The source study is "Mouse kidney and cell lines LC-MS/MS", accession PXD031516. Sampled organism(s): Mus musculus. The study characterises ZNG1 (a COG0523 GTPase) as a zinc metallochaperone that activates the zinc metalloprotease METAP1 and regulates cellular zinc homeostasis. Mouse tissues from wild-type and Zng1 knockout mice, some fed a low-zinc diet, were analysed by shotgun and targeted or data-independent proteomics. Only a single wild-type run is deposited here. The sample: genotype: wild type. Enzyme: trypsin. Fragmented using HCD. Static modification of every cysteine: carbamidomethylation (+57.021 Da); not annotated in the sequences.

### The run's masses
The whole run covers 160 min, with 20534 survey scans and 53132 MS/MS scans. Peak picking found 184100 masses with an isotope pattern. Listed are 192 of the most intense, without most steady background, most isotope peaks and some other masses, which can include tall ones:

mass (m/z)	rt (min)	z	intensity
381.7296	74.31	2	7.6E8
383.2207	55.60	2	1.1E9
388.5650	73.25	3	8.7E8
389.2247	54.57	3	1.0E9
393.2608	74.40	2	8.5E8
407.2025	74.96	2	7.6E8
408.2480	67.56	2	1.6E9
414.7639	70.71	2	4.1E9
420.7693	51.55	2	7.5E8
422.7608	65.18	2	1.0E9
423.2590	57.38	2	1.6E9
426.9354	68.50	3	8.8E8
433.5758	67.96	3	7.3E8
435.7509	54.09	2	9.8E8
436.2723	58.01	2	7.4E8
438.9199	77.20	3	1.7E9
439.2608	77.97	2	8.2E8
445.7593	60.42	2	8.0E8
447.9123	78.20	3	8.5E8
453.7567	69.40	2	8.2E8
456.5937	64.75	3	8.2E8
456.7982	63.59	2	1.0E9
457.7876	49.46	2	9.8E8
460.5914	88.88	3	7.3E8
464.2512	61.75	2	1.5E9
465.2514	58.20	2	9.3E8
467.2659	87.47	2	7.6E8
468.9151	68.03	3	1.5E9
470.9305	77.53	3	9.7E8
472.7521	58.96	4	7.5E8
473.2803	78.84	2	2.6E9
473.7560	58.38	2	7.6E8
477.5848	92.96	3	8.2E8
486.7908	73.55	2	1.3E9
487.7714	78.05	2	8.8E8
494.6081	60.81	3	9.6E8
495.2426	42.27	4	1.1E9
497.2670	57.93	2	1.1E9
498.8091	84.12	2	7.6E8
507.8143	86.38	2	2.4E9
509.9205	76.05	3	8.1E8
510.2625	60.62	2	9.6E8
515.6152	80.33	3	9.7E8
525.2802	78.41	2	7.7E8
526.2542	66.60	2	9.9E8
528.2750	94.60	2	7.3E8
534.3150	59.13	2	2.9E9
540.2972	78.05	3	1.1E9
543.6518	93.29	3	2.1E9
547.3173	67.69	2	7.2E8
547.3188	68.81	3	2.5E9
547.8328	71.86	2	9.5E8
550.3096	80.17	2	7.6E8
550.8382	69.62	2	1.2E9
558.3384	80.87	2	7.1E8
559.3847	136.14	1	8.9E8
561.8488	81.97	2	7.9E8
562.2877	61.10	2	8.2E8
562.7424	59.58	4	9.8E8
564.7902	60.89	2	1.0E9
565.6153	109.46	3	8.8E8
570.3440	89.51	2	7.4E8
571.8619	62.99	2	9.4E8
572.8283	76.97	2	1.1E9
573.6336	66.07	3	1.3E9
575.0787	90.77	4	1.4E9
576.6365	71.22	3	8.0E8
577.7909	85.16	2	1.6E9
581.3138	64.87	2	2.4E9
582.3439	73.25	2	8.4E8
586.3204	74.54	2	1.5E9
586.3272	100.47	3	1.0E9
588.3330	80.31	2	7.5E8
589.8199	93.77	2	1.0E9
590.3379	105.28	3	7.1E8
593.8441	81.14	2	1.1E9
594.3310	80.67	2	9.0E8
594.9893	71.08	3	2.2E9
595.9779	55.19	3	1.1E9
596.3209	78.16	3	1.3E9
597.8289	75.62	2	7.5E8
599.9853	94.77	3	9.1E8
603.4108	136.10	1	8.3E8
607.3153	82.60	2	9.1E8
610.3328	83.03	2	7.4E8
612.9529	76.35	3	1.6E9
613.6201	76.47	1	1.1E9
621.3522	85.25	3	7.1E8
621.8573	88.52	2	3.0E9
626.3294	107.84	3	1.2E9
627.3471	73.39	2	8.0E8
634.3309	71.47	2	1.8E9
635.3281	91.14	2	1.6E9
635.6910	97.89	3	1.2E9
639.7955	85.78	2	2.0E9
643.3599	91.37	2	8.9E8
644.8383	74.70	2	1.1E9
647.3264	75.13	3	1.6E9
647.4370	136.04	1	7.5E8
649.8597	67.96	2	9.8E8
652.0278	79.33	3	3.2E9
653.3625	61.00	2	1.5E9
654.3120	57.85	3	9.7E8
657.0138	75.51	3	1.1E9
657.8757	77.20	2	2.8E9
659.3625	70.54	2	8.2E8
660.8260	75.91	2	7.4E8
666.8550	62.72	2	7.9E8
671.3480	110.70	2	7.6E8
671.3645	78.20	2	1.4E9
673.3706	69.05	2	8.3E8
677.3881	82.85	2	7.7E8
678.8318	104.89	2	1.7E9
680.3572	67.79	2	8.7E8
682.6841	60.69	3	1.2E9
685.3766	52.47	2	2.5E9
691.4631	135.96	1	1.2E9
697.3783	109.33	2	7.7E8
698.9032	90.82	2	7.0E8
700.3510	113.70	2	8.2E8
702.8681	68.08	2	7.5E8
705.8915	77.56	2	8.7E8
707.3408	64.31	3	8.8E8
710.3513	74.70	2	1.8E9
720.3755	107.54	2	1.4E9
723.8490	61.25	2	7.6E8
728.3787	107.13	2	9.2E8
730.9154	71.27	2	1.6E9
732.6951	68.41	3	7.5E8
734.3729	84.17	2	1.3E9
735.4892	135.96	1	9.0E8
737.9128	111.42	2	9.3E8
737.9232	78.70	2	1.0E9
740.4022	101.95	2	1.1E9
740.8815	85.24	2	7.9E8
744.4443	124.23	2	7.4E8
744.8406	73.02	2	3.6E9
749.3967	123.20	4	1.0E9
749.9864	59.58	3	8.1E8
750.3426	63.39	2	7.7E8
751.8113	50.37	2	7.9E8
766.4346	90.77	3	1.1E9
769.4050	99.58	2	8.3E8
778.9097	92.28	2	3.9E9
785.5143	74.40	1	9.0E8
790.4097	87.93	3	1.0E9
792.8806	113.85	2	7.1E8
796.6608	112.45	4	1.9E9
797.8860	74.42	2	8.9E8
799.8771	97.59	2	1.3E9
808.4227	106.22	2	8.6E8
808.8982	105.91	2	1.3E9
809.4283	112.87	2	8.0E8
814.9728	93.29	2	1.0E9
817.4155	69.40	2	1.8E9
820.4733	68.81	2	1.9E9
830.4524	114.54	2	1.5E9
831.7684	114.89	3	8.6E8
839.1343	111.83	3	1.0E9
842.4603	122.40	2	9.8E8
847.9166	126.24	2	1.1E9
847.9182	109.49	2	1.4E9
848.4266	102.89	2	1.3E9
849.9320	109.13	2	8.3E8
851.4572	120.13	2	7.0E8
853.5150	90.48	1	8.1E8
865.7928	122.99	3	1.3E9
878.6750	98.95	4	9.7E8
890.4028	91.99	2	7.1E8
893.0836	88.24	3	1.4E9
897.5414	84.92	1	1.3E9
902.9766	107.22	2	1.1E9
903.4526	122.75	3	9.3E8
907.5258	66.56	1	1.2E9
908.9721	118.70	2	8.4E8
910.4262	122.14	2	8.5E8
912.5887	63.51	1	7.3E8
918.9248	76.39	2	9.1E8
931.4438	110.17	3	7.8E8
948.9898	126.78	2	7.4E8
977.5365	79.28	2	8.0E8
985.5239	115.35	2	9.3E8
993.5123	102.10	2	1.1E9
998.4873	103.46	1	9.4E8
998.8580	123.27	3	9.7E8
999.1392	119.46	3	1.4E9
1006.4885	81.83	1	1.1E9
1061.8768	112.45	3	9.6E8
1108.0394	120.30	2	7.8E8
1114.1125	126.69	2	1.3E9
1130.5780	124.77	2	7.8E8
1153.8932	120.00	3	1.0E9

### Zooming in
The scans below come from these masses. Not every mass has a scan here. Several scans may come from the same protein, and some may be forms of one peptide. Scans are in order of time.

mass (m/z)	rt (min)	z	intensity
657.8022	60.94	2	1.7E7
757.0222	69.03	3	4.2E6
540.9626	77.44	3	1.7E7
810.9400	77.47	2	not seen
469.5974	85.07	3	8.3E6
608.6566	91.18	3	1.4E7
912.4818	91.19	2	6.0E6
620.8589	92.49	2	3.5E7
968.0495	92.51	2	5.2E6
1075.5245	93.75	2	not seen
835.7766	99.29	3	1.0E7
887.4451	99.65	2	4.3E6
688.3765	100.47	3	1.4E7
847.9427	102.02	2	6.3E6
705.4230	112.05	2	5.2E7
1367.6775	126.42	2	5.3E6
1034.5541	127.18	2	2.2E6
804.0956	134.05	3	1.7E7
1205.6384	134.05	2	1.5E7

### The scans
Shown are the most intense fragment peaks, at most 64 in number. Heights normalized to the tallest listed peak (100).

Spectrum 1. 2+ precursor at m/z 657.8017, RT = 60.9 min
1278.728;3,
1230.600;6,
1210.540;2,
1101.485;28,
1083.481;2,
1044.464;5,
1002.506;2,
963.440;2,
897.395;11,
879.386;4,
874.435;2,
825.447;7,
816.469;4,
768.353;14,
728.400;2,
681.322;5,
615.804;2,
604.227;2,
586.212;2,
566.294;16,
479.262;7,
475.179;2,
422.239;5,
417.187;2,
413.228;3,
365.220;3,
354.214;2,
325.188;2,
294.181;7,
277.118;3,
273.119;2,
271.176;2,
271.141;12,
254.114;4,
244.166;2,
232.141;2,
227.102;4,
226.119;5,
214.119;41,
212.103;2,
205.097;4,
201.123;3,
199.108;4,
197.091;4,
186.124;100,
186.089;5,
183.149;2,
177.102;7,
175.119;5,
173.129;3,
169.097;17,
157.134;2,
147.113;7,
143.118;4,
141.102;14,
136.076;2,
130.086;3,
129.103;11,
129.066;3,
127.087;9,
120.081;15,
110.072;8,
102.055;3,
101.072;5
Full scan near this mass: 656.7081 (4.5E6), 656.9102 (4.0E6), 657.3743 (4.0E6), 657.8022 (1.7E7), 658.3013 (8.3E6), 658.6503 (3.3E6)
Ion assignments:
101.072  int(GA-CO)
102.055  imm E
120.081  imm F
129.066  int(GA)
129.103  y1-H2O
130.086  y1-NH3
147.113  y1
177.102  int(GF-CO)
186.089  int(GGA)
186.124  a2
197.091  b2-NH3
205.097  int(GF)
214.119  b2
254.114  b3-NH3
271.141  b3
273.119  int(SGGA)
277.118  int(FE)
294.181  y2
365.220  y3
422.239  y4
479.262  y5
566.294  y6
681.322  y7
768.353  y8
879.386  y9-H2O
897.395  y9
1044.464  y10
1083.481  y11-H2O
1101.485  y11
Proposed sequence: NVGFESDSGGAFK - confident
Protein: Nuclear pore complex protein Nup50 (Nup50, Q9JIH2)

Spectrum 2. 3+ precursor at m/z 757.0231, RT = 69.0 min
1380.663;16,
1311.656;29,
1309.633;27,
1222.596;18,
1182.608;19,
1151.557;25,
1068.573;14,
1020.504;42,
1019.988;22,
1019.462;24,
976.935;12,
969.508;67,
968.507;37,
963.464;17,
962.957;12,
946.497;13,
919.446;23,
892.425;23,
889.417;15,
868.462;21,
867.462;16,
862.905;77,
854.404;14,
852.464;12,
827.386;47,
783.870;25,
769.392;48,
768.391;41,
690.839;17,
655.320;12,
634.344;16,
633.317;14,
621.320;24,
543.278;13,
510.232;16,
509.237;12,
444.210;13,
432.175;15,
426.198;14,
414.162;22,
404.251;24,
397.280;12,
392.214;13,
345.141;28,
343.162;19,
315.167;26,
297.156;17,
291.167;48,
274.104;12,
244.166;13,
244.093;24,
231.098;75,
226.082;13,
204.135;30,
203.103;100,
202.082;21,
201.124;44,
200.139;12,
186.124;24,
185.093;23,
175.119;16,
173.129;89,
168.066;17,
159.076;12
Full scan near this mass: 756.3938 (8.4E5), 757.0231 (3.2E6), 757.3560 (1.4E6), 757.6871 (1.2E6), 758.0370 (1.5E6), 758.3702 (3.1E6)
Ion assignments:
159.076  int(AS)
173.129  int(SL-CO)
186.124  y2-H2O
201.124  int(SL)
202.082  int(NS)
203.103  a2
204.135  y2
226.082  int(EN-H2O)
231.098  b2
244.093  int(EN)
274.104  int(SGE)
291.167  y3
297.156  int(NSL-H2O)
315.167  int(NSL)
345.141  b3
404.251  y4
414.162  b4-H2O
432.175  b4
444.210  int(ENSL)
634.344  y6
655.320  y12 2+
690.839  y13 2+
783.870  y15 2+
827.386  y16 2+
862.905  y17 2+
892.425  y8
919.446  y18 2+
962.957  y19 2+
963.464  y19 2+ M+1
1019.988  y20 2+
1151.557  y10
1222.596  y11
1309.633  y12
1380.663  y13
Proposed sequence: TENSLASGEASAMKEETELSGK - confident
Protein: Spliceosome associated factor 3, U4/U6 recycling protein (Sart3, Q9JLI8)

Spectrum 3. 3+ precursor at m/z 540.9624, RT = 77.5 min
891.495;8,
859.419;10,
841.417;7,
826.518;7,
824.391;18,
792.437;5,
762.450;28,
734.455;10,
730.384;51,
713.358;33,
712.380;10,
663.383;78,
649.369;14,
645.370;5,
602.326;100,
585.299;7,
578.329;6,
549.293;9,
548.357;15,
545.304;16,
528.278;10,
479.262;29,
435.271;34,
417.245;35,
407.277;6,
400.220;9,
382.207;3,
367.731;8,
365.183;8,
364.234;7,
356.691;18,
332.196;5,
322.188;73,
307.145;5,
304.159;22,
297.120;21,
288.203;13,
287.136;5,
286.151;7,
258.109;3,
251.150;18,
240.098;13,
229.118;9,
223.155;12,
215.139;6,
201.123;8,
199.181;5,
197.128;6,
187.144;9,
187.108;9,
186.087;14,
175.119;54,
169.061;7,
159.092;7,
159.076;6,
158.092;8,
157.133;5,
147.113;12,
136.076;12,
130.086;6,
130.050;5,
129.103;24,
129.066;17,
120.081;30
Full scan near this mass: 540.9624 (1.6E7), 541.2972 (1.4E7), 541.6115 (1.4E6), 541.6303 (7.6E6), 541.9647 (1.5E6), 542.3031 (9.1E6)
Ion assignments:
157.133  a2
158.092  y1-NH3
175.119  y1
186.087  int(QG)
201.123  int(LD-CO)
223.155  int(IH-CO)
229.118  int(LD)
240.098  int(EQ-H2O)
251.150  int(IH)
258.109  int(EQ)
286.151  y2-H2O
287.136  y2-NH3
304.159  y2
322.188  b3
332.196  b6 2+
356.691  y6-H2O 2+
364.234  int(IHI)
400.220  y3-NH3
407.277  a4
417.245  y3
435.271  b4
479.262  int(HILD)
528.278  y4-NH3
545.304  y4
548.357  b5
585.299  y5-NH3
602.326  y5
645.370  b6-H2O
663.383  b6
712.380  y6-H2O
713.358  y6-NH3
730.384  y6
734.455  a7
762.450  b7
841.417  y7-H2O
859.419  y7
891.495  b8
Proposed sequence: AIHILDVEQGQLER - confident
Protein: WD repeat-containing protein 55 (Wdr55, Q9CX97)

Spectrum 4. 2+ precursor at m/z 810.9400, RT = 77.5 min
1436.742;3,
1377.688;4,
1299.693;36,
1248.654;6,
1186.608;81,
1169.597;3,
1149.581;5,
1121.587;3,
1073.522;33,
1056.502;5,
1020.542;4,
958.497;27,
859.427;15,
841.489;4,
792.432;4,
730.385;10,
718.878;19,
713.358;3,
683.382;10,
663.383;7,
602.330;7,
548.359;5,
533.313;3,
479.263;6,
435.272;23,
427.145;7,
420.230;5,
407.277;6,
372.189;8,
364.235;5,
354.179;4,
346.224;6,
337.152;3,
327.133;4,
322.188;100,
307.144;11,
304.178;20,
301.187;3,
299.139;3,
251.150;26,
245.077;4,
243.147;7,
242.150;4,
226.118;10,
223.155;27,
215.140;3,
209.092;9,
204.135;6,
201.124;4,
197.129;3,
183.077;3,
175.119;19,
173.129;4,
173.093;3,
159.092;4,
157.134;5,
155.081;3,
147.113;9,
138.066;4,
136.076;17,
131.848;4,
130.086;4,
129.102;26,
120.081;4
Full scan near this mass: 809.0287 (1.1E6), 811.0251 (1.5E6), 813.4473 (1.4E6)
The same neutral mass as scan 3, in a different charge state and at about the same time. Shared peaks include that scan's b3, b4, b5, b6, y1, y5, y6 and y7.
Ion assignments:
157.134  a2
175.119  y1
223.155  int(IH-CO)
242.150  int(QL)
251.150  int(IH)
304.178  b3-H2O
322.188  b3
364.235  int(IHI)
407.277  a4
435.272  b4
479.263  int(HILD)
548.359  b5
602.330  y5
663.383  b6
713.358  y6-NH3
718.878  y12 2+
730.385  y6
859.427  y7
958.497  y8
1056.502  y9-NH3
1073.522  y9
1186.608  y10
1299.693  y11
1436.742  y12
Proposed sequence: AIHILDVEQGQLER - confident
Protein: WD repeat-containing protein 55 (Wdr55, Q9CX97)

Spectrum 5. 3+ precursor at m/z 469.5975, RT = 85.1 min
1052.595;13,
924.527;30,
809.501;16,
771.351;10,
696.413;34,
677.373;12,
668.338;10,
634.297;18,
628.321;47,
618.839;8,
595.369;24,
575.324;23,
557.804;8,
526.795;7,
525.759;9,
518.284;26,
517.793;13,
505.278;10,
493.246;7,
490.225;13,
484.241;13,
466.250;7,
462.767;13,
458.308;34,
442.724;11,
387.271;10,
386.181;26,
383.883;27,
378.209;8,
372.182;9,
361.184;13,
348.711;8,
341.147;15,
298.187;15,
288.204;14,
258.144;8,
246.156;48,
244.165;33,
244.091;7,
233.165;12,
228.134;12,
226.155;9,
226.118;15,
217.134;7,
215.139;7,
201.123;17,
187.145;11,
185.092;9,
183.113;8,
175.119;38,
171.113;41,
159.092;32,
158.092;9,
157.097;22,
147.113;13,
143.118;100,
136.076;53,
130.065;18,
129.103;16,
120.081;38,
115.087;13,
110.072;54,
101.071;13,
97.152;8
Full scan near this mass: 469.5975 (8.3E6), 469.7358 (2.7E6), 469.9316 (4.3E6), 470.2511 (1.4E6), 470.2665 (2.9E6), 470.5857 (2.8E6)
Ion assignments:
101.071  imm Q
110.072  imm H
143.118  a2
157.097  int(SP-CO)
158.092  y1-NH3
171.113  b2
175.119  y1
183.113  int(LS-H2O)
185.092  int(SP)
187.145  int(IT-CO)
201.123  int(LS)
215.139  int(IT)
226.118  int(PQ)
244.091  int(QD)
258.144  b3
288.204  y2
298.187  y5 2+
341.147  int(PQD)
348.711  y6 2+
383.883  y10 3+
387.271  y3
458.308  y4
462.767  y8 2+
517.793  y9-H2O 2+
518.284  y9-NH3 2+
526.795  y9 2+
575.324  y10 2+
595.369  y5
618.839  y11 2+
696.413  y6
809.501  y7
924.527  y8
1052.595  y9
Proposed sequence: GLSPQDITHAVLR - confident
Protein: E3 ubiquitin-protein ligase RNF213 (Rnf213, E9Q555)

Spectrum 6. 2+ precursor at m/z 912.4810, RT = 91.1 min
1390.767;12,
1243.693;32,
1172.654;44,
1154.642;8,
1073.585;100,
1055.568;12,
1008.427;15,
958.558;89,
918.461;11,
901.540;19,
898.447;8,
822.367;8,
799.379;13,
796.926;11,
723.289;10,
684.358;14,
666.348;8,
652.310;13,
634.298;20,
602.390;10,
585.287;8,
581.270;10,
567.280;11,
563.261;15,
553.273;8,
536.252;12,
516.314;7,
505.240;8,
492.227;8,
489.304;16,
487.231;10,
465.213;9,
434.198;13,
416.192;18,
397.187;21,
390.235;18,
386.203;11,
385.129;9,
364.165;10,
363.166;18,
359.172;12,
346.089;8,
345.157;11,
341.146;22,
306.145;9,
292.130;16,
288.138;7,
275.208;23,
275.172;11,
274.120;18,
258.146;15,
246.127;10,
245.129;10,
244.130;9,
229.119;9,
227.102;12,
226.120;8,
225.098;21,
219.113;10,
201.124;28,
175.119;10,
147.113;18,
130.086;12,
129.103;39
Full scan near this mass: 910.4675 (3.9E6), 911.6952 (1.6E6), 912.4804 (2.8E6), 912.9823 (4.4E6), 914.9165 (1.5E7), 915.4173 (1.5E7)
Ion assignments:
129.103  y1-H2O
130.086  y1-NH3
147.113  y1
219.113  int(AF)
244.130  int(DK)
274.120  int(FGS-H2O)
275.208  y2
292.130  int(FGS)
306.145  int(SFA)
363.166  int(AFGS)
390.235  y3
416.192  b5-H2O
489.304  y4
563.261  b6-H2O
581.270  b6
602.390  y5
634.298  b7-H2O
652.310  b7
901.540  y8
958.558  y9
1055.568  y10-H2O
1073.585  y10
1154.642  y11-H2O
1172.654  y11
1243.693  y12
1390.767  y13
Proposed sequence: AAFGSFAVN(deam)GPTTLVDKK - confident
Protein: Nuclear pore complex protein Nup50 (Nup50, Q9JIH2)

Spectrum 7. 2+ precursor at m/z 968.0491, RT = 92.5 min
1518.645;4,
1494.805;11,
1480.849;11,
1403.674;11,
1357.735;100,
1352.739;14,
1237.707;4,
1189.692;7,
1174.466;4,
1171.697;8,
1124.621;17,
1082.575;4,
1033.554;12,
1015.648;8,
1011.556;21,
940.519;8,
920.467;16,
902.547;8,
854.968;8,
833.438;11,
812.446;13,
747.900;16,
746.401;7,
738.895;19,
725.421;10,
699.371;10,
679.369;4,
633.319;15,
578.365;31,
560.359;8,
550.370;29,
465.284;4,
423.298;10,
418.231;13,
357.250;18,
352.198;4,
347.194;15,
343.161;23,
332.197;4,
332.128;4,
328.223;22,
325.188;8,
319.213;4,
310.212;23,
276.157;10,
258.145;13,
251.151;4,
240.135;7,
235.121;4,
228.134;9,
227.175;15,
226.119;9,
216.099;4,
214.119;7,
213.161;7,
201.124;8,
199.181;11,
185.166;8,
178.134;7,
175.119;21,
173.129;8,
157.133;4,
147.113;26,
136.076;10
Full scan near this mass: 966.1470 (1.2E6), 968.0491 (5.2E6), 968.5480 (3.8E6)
Ion assignments:
147.113  y1
173.129  int(LS-CO)
185.166  int(VL-CO)
199.181  a2
201.124  int(LS)
213.161  int(VL)
216.099  int(SQ)
226.119  int(PQ)
227.175  b2
228.134  int(QV)
235.121  int(HP)
251.151  int(IH)
258.145  y2-H2O
276.157  y2
310.212  b3-H2O
325.188  int(PQV)
328.223  b3
347.194  y3
352.198  int(TIH)
418.231  y4
423.298  b4-H2O
465.284  int(LTIH)
550.370  a5
560.359  b5-H2O
578.365  b5
633.319  y6
679.369  y13 2+
738.895  y14-H2O 2+
746.401  y7
747.900  y14 2+
833.438  y8
854.968  y16 2+
902.547  b8
920.467  y9
1033.554  y10
1171.697  b11-H2O
1189.692  b11
1357.735  y13
1494.805  y14
Proposed sequence: ILTIHPQVLSSLSQAAEK - confident
Protein: E3 ubiquitin-protein ligase RNF213 (Rnf213, E9Q555)

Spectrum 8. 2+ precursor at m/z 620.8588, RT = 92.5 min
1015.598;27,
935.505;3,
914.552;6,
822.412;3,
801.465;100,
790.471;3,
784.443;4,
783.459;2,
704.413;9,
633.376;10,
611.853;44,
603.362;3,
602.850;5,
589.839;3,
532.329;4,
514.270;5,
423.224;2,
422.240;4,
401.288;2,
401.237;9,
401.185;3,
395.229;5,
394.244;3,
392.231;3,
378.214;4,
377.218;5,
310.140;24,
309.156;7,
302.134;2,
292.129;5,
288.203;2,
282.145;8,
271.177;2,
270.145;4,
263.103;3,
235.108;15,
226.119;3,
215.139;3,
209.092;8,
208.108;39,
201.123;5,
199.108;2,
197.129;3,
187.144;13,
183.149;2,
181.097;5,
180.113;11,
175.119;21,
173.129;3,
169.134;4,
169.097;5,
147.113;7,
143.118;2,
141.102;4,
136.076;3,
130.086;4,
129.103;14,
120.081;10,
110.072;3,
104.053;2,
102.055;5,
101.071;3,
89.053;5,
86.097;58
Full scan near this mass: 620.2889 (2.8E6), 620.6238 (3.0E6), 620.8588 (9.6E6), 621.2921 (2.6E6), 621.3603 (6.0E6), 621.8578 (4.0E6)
Ion assignments:
86.097  imm L/I
101.071  a1
104.053  imm M
141.102  int(PA-CO)
169.097  int(PA)
175.119  y1
181.097  int(PT-H2O)
187.144  int(TL-CO)
197.129  int(TL-H2O)
199.108  int(PT)
208.108  b2-H2O
209.092  b2-NH3
215.139  int(TL)
226.119  b2
270.145  int(PAT)
271.177  y2-NH3
288.203  y2
309.156  b3-H2O
310.140  b3-NH3
392.231  y7-H2O 2+
401.185  int(PATM)
401.237  y7 2+
401.288  y3
422.240  b4-H2O
423.224  b4-NH3
514.270  int(PATML)
532.329  y4
611.853  prec-H2O 2+
633.376  y5
704.413  y6
783.459  y7-H2O
784.443  y7-NH3
801.465  y7
822.412  b8-H2O
914.552  y8
935.505  b9-H2O
1015.598  y9
Proposed sequence: QPTLPATMLIR - confident
Protein: Nuclear pore complex protein Nup50 (Nup50, Q9JIH2)

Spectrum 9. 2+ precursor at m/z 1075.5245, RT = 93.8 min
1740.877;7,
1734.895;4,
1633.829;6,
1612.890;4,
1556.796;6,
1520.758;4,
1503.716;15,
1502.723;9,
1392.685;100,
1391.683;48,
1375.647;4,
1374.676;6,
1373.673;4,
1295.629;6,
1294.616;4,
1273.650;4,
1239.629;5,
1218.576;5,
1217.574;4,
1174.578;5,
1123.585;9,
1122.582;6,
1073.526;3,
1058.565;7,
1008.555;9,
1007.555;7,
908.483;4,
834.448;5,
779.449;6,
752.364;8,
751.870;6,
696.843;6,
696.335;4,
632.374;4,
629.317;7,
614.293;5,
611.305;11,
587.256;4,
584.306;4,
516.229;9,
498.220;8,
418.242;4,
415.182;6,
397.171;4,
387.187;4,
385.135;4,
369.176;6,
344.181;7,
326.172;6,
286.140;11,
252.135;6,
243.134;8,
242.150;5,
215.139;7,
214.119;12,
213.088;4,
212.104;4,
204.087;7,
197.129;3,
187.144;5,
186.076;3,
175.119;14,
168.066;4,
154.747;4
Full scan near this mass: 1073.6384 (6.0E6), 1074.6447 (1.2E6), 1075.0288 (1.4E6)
Ion assignments: no assignments
Proposed sequence: no peptide assigned

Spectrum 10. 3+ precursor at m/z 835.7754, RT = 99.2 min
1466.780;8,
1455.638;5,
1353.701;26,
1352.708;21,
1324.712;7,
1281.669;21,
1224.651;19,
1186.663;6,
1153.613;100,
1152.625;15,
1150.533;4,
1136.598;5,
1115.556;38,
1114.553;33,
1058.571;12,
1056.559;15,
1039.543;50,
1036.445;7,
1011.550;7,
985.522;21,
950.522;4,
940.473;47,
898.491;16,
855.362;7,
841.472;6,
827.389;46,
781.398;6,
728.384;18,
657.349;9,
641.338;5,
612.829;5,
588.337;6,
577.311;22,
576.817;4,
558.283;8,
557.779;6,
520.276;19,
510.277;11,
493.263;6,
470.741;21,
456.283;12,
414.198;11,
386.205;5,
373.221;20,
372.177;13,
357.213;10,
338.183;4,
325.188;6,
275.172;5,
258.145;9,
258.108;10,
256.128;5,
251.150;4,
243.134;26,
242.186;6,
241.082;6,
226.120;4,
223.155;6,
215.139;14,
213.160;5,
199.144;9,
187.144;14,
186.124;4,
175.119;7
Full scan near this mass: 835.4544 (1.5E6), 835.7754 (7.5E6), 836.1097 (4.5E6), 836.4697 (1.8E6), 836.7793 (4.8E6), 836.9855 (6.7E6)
Ion assignments:
175.119  y1
213.160  int(IV)
215.139  int(LE-CO)
243.134  int(LE)
256.128  int(PAS)
258.145  int(SGL)
373.221  y3
414.198  b7 2+
470.741  b8 2+
493.263  y9 2+
510.277  y4
520.276  b9 2+
576.817  b10 2+
577.311  y11 2+
612.829  y12 2+
641.338  b11 2+
657.349  y5
728.384  y6
827.389  b7
841.472  y7
898.491  y8
940.473  b8
985.522  y9
1011.550  a9
1039.543  b9
1056.559  y10
1152.625  b10
1153.613  y11
1224.651  y12
1281.669  b11
1324.712  a12
1352.708  b12
1353.701  y13
1466.780  y14
Proposed sequence: IRDTPEDIVLEAPASGLAFHPTR - confident
Protein: WD repeat-containing protein 55 (Wdr55, Q9CX97)

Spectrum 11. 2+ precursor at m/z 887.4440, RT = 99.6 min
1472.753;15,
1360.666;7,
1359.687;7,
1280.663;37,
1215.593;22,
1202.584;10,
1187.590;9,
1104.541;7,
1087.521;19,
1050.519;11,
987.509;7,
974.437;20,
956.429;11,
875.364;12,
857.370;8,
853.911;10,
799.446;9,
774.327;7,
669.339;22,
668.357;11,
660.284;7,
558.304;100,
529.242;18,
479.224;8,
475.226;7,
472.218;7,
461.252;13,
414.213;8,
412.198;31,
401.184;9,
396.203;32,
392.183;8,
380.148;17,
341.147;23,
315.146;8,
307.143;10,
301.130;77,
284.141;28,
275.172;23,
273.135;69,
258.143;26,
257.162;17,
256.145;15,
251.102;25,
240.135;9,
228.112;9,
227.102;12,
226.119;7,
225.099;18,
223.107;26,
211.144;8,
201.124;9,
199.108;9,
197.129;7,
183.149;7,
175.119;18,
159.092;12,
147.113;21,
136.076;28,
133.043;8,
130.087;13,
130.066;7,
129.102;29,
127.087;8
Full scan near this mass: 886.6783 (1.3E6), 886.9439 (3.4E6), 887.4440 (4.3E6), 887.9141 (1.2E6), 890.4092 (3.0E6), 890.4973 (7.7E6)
Ion assignments:
129.102  y1-H2O
130.087  y1-NH3
136.076  imm Y
147.113  y1
159.092  imm W
201.124  int(TV)
226.119  int(QP)
256.145  int(PW-CO)
257.162  y2-H2O
258.143  y2-NH3
273.135  a2
275.172  y2
284.141  int(PW)
301.130  b2
315.146  int(WQ)
392.183  int(YLD)
396.203  b3-H2O
412.198  int(QPW)
414.213  b3
461.252  y3
529.242  b4
558.304  y4
660.284  b5
669.339  y5-NH3
774.327  b6
799.446  y6
857.370  b7-H2O
875.364  b7
956.429  b8-H2O
974.437  b8
1087.521  b9
1187.590  a10
1215.593  b10
1359.687  y11
1472.753  y12
Proposed sequence: HYLDMNTVLQPWQK via the M+1 peak - confident
Protein: E3 ubiquitin-protein ligase RNF213 (Rnf213, E9Q555)

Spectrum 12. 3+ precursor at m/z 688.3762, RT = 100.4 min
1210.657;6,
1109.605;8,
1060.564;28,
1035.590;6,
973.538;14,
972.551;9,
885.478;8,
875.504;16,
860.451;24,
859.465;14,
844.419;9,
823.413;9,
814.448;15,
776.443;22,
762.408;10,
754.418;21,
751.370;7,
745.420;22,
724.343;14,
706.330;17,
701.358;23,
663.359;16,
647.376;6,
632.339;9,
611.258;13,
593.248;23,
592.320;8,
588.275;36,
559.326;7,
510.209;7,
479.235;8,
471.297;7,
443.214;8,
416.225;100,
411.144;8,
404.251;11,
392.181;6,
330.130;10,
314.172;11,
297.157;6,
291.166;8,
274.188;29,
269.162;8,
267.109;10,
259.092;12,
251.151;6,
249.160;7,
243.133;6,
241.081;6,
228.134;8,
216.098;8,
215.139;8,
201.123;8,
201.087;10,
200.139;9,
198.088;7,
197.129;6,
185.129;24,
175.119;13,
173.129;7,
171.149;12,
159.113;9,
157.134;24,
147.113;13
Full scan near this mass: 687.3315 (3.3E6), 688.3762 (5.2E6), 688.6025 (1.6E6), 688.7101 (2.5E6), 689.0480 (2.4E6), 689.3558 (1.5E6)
Ion assignments:
147.113  y1
157.134  a2
185.129  b2
314.172  b3
443.214  b4
632.339  y6
745.420  y7
754.418  y14 2+
859.465  y8
972.551  y9
1109.605  y10
1210.657  y11
Proposed sequence: LAEELPSLTHLNLSGNNLK - confident
Protein: Acidic leucine-rich nuclear phosphoprotein 32 family member B (Anp32b, Q9EST5)

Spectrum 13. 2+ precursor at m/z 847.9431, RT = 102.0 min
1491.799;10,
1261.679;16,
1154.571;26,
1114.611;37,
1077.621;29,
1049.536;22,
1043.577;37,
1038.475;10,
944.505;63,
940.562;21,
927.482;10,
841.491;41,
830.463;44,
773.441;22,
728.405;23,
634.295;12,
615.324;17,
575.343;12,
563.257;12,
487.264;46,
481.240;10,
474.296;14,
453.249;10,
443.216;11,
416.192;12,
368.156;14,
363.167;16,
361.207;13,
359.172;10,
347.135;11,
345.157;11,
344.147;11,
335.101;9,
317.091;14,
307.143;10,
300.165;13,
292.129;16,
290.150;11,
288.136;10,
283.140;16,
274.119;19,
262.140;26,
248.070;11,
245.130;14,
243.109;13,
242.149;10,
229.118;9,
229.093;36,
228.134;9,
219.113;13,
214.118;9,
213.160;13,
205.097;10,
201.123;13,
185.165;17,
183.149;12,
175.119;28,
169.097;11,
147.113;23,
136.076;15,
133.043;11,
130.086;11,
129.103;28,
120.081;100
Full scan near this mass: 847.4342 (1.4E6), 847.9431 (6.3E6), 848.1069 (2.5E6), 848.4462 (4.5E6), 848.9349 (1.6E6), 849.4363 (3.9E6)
Relative to scan 6, the neutral mass is about 129.08 Da lighter. Shared peaks include that scan's y1. Shifted by that mass: scan 6's y10 to 944.505 (y9 here), y11 to 1043.577 (y10 here), y12 to 1114.611 (y11 here), y13 to 1261.679 (y12 here).
Ion assignments:
120.081  imm F
129.103  y1-H2O
130.086  y1-NH3
147.113  y1
262.140  y2
274.119  int(FGS-H2O)
290.150  b3
292.129  int(FGS)
361.207  y3
363.167  int(AFGS)
416.192  b5-H2O
474.296  y4
563.257  b6-H2O
575.343  y5
634.295  b7-H2O
773.441  y7
830.463  y8
927.482  y9-NH3
944.505  y9
1043.577  y10
1114.611  y11
1261.679  y12
Proposed sequence: AAFGSFAVNGPTTLVDK - confident
Protein: Nuclear pore complex protein Nup50 (Nup50, Q9JIH2)

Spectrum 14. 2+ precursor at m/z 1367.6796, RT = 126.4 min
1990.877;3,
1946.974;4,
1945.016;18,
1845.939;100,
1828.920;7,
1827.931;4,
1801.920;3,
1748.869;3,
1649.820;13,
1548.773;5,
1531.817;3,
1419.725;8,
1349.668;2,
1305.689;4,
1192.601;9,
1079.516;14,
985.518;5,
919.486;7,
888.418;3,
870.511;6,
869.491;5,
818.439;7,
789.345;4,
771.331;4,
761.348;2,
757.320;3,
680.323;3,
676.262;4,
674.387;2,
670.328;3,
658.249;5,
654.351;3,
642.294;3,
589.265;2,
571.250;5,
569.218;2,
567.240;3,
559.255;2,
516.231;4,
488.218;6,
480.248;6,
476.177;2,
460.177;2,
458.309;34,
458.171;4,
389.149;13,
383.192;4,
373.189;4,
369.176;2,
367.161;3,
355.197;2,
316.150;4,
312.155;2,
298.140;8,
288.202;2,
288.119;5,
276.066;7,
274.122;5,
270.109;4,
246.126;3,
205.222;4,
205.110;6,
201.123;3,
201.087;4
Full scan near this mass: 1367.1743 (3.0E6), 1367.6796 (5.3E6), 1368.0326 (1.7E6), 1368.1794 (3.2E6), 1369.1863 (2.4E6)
Ion assignments:
201.087  b2
201.123  int(SI)
246.126  int(CI-CO)
270.109  b3-H2O
274.122  int(CI)
276.066  int(DC)
288.119  b3
288.202  y2
298.140  int(SID-H2O)
316.150  int(SID)
373.189  int(CIV)
383.192  b4-H2O
389.149  int(IDC)
458.309  y4
488.218  int(DCIV)
516.231  b5
654.351  int(PVTENL)
658.249  b6-H2O
674.387  y6
676.262  b6
761.348  a7
771.331  b7-H2O
789.345  b7
818.439  y8
888.418  b8
919.486  y9
1079.516  y10
1192.601  y11
1305.689  y12
1419.725  y13
1548.773  y14
1649.820  y15
1827.931  y17-H2O
1828.920  y17-NH3
1845.939  y17
1945.016  y18
Proposed sequence: AESIDCIVPVTENLLCTGSTDGIIR via the M+1 peak - confident
Protein: WD repeat-containing protein 55 (Wdr55, Q9CX97)

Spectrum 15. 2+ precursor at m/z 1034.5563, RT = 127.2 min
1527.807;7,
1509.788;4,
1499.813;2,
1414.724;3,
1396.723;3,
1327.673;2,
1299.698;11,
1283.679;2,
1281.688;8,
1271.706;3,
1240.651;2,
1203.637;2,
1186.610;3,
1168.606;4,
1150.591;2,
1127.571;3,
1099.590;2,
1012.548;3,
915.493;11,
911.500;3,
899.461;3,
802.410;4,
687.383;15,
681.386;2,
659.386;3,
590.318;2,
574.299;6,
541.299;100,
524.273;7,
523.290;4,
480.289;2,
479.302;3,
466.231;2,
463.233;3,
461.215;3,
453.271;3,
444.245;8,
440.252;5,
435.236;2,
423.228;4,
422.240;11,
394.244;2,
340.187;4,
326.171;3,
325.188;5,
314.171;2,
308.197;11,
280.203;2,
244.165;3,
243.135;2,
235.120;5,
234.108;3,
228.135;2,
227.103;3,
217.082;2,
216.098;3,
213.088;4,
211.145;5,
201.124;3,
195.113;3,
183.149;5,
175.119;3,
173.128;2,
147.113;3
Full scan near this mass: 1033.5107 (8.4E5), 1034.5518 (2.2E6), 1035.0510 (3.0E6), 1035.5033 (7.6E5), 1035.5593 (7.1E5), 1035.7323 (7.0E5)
Ion assignments:
183.149  int(LP-CO)
195.113  int(PP)
201.124  a2
211.145  int(LP)
213.088  int(DP)
216.098  y2-H2O
217.082  y2-NH3
227.103  int(PE)
228.135  int(IN)
234.108  y2
235.120  int(PH)
243.135  int(EL)
308.197  int(LPP)
325.188  int(PIN)
326.171  b3
340.187  int(PEL)
422.240  int(PPIN)
435.236  a4
444.245  y4
453.271  int(PELL)
461.215  int(PHPE)
463.233  b4
523.290  y5-H2O
524.273  y5-NH3
541.299  y5
574.299  int(PHPEL)
687.383  int(PHPELL)
802.410  b7
911.500  y17-H2O 2+
915.493  b8
1012.548  b9
1127.571  b10
1240.651  b11
1396.723  b13-H2O
1414.724  b13
1499.813  a14
1509.788  b14-H2O
1527.807  b14
Proposed sequence: LDPHPELLPDLSSLPPINT - confident
Protein: Histone-lysine N-methyltransferase EHMT2 (Ehmt2, Q9Z148)

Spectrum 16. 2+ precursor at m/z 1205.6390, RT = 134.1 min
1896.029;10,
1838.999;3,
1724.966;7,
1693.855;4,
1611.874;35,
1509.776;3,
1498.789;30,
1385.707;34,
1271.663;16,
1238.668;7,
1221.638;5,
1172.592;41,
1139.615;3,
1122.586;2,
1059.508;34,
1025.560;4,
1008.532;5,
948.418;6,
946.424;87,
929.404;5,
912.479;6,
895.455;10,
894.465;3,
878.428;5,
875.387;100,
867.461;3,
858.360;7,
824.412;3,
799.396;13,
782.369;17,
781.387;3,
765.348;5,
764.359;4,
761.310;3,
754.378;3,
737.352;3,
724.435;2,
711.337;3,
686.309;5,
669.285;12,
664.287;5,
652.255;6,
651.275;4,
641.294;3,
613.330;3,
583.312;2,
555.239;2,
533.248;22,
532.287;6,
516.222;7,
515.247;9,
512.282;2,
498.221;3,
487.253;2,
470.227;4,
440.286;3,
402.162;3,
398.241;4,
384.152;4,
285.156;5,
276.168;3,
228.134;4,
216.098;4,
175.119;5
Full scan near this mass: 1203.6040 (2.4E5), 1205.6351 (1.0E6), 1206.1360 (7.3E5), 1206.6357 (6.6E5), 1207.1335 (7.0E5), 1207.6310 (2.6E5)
Ion assignments:
175.119  y1
216.098  int(TN)
228.134  int(NL)
276.168  y2
285.156  int(NLG)
384.152  b4-H2O
398.241  int(LGNI)
402.162  b4
440.286  int(LLNV)
487.253  a5
498.221  b5-NH3
515.247  b5
516.222  y4-NH3
533.248  y4
555.239  b6-NH3
664.287  y5
669.285  b7-NH3
686.309  b7
761.310  y6-NH3
781.387  b8-H2O
782.369  b8-NH3
799.396  b8
858.360  y7-NH3
875.387  y7
894.465  b9-H2O
895.455  b9-NH3
912.479  b9
929.404  y8-NH3
946.424  y8
1008.532  b10-NH3
1025.560  b10
1059.508  y9
1122.586  b11-NH3
1139.615  b11
1172.592  y10
1221.638  b12-NH3
1238.668  b12
1271.663  y11
1385.707  y12
1498.789  y13
1611.874  y14
1724.966  y15
1838.999  y16
1896.029  y17
Proposed sequence: ADTNLGNILLNVLIAPNMPCTR - confident
Protein: Nuclear pore complex protein Nup50 (Nup50, Q9JIH2)

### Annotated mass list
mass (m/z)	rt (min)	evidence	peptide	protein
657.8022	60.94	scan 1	NVGFESDSGGAFK	Nup50
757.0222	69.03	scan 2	TENSLASGEASAMKEETELSGK	Sart3
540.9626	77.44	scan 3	AIHILDVEQGQLER	Wdr55
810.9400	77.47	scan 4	AIHILDVEQGQLER	Wdr55
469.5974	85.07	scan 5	GLSPQDITHAVLR	Rnf213
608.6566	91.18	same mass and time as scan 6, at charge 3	AAFGSFAVN(deam)GPTTLVDKK	Nup50
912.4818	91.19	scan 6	AAFGSFAVN(deam)GPTTLVDKK	Nup50
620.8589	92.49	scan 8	QPTLPATMLIR	Nup50
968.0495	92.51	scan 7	ILTIHPQVLSSLSQAAEK	Rnf213
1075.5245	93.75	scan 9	no label	-
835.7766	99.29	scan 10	IRDTPEDIVLEAPASGLAFHPTR	Wdr55
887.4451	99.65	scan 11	HYLDMNTVLQPWQK via the M+1 peak	Rnf213
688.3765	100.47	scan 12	LAEELPSLTHLNLSGNNLK	Anp32b
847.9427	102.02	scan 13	AAFGSFAVNGPTTLVDK	Nup50
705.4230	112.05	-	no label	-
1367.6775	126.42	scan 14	AESIDCIVPVTENLLCTGSTDGIIR via the M+1 peak	Wdr55
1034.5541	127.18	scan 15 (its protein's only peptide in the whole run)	LDPHPELLPDLSSLPPINT	Ehmt2 (rests on one peptide)
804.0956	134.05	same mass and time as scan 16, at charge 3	ADTNLGNILLNVLIAPNMPCTR	Nup50
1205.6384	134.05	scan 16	ADTNLGNILLNVLIAPNMPCTR	Nup50

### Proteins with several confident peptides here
- Scans 1, 6, 8, 13 and 16: 5 peptides of Nuclear pore complex protein Nup50 (Nup50, Q9JIH2). These scans cover residues 47-59, 110-127, 395-416 and 436-446 of its 466 residues.
- Scans 3, 4, 10 and 14: 3 peptides of WD repeat-containing protein 55 (Wdr55, Q9CX97). These scans cover residues 29-51, 108-121 and 254-278 of its 388 residues.
- Scans 5, 7 and 11: 3 peptides of E3 ubiquitin-protein ligase RNF213 (Rnf213, E9Q555). These scans cover residues 2934-2946, 3131-3144 and 3781-3798 of its 5148 residues.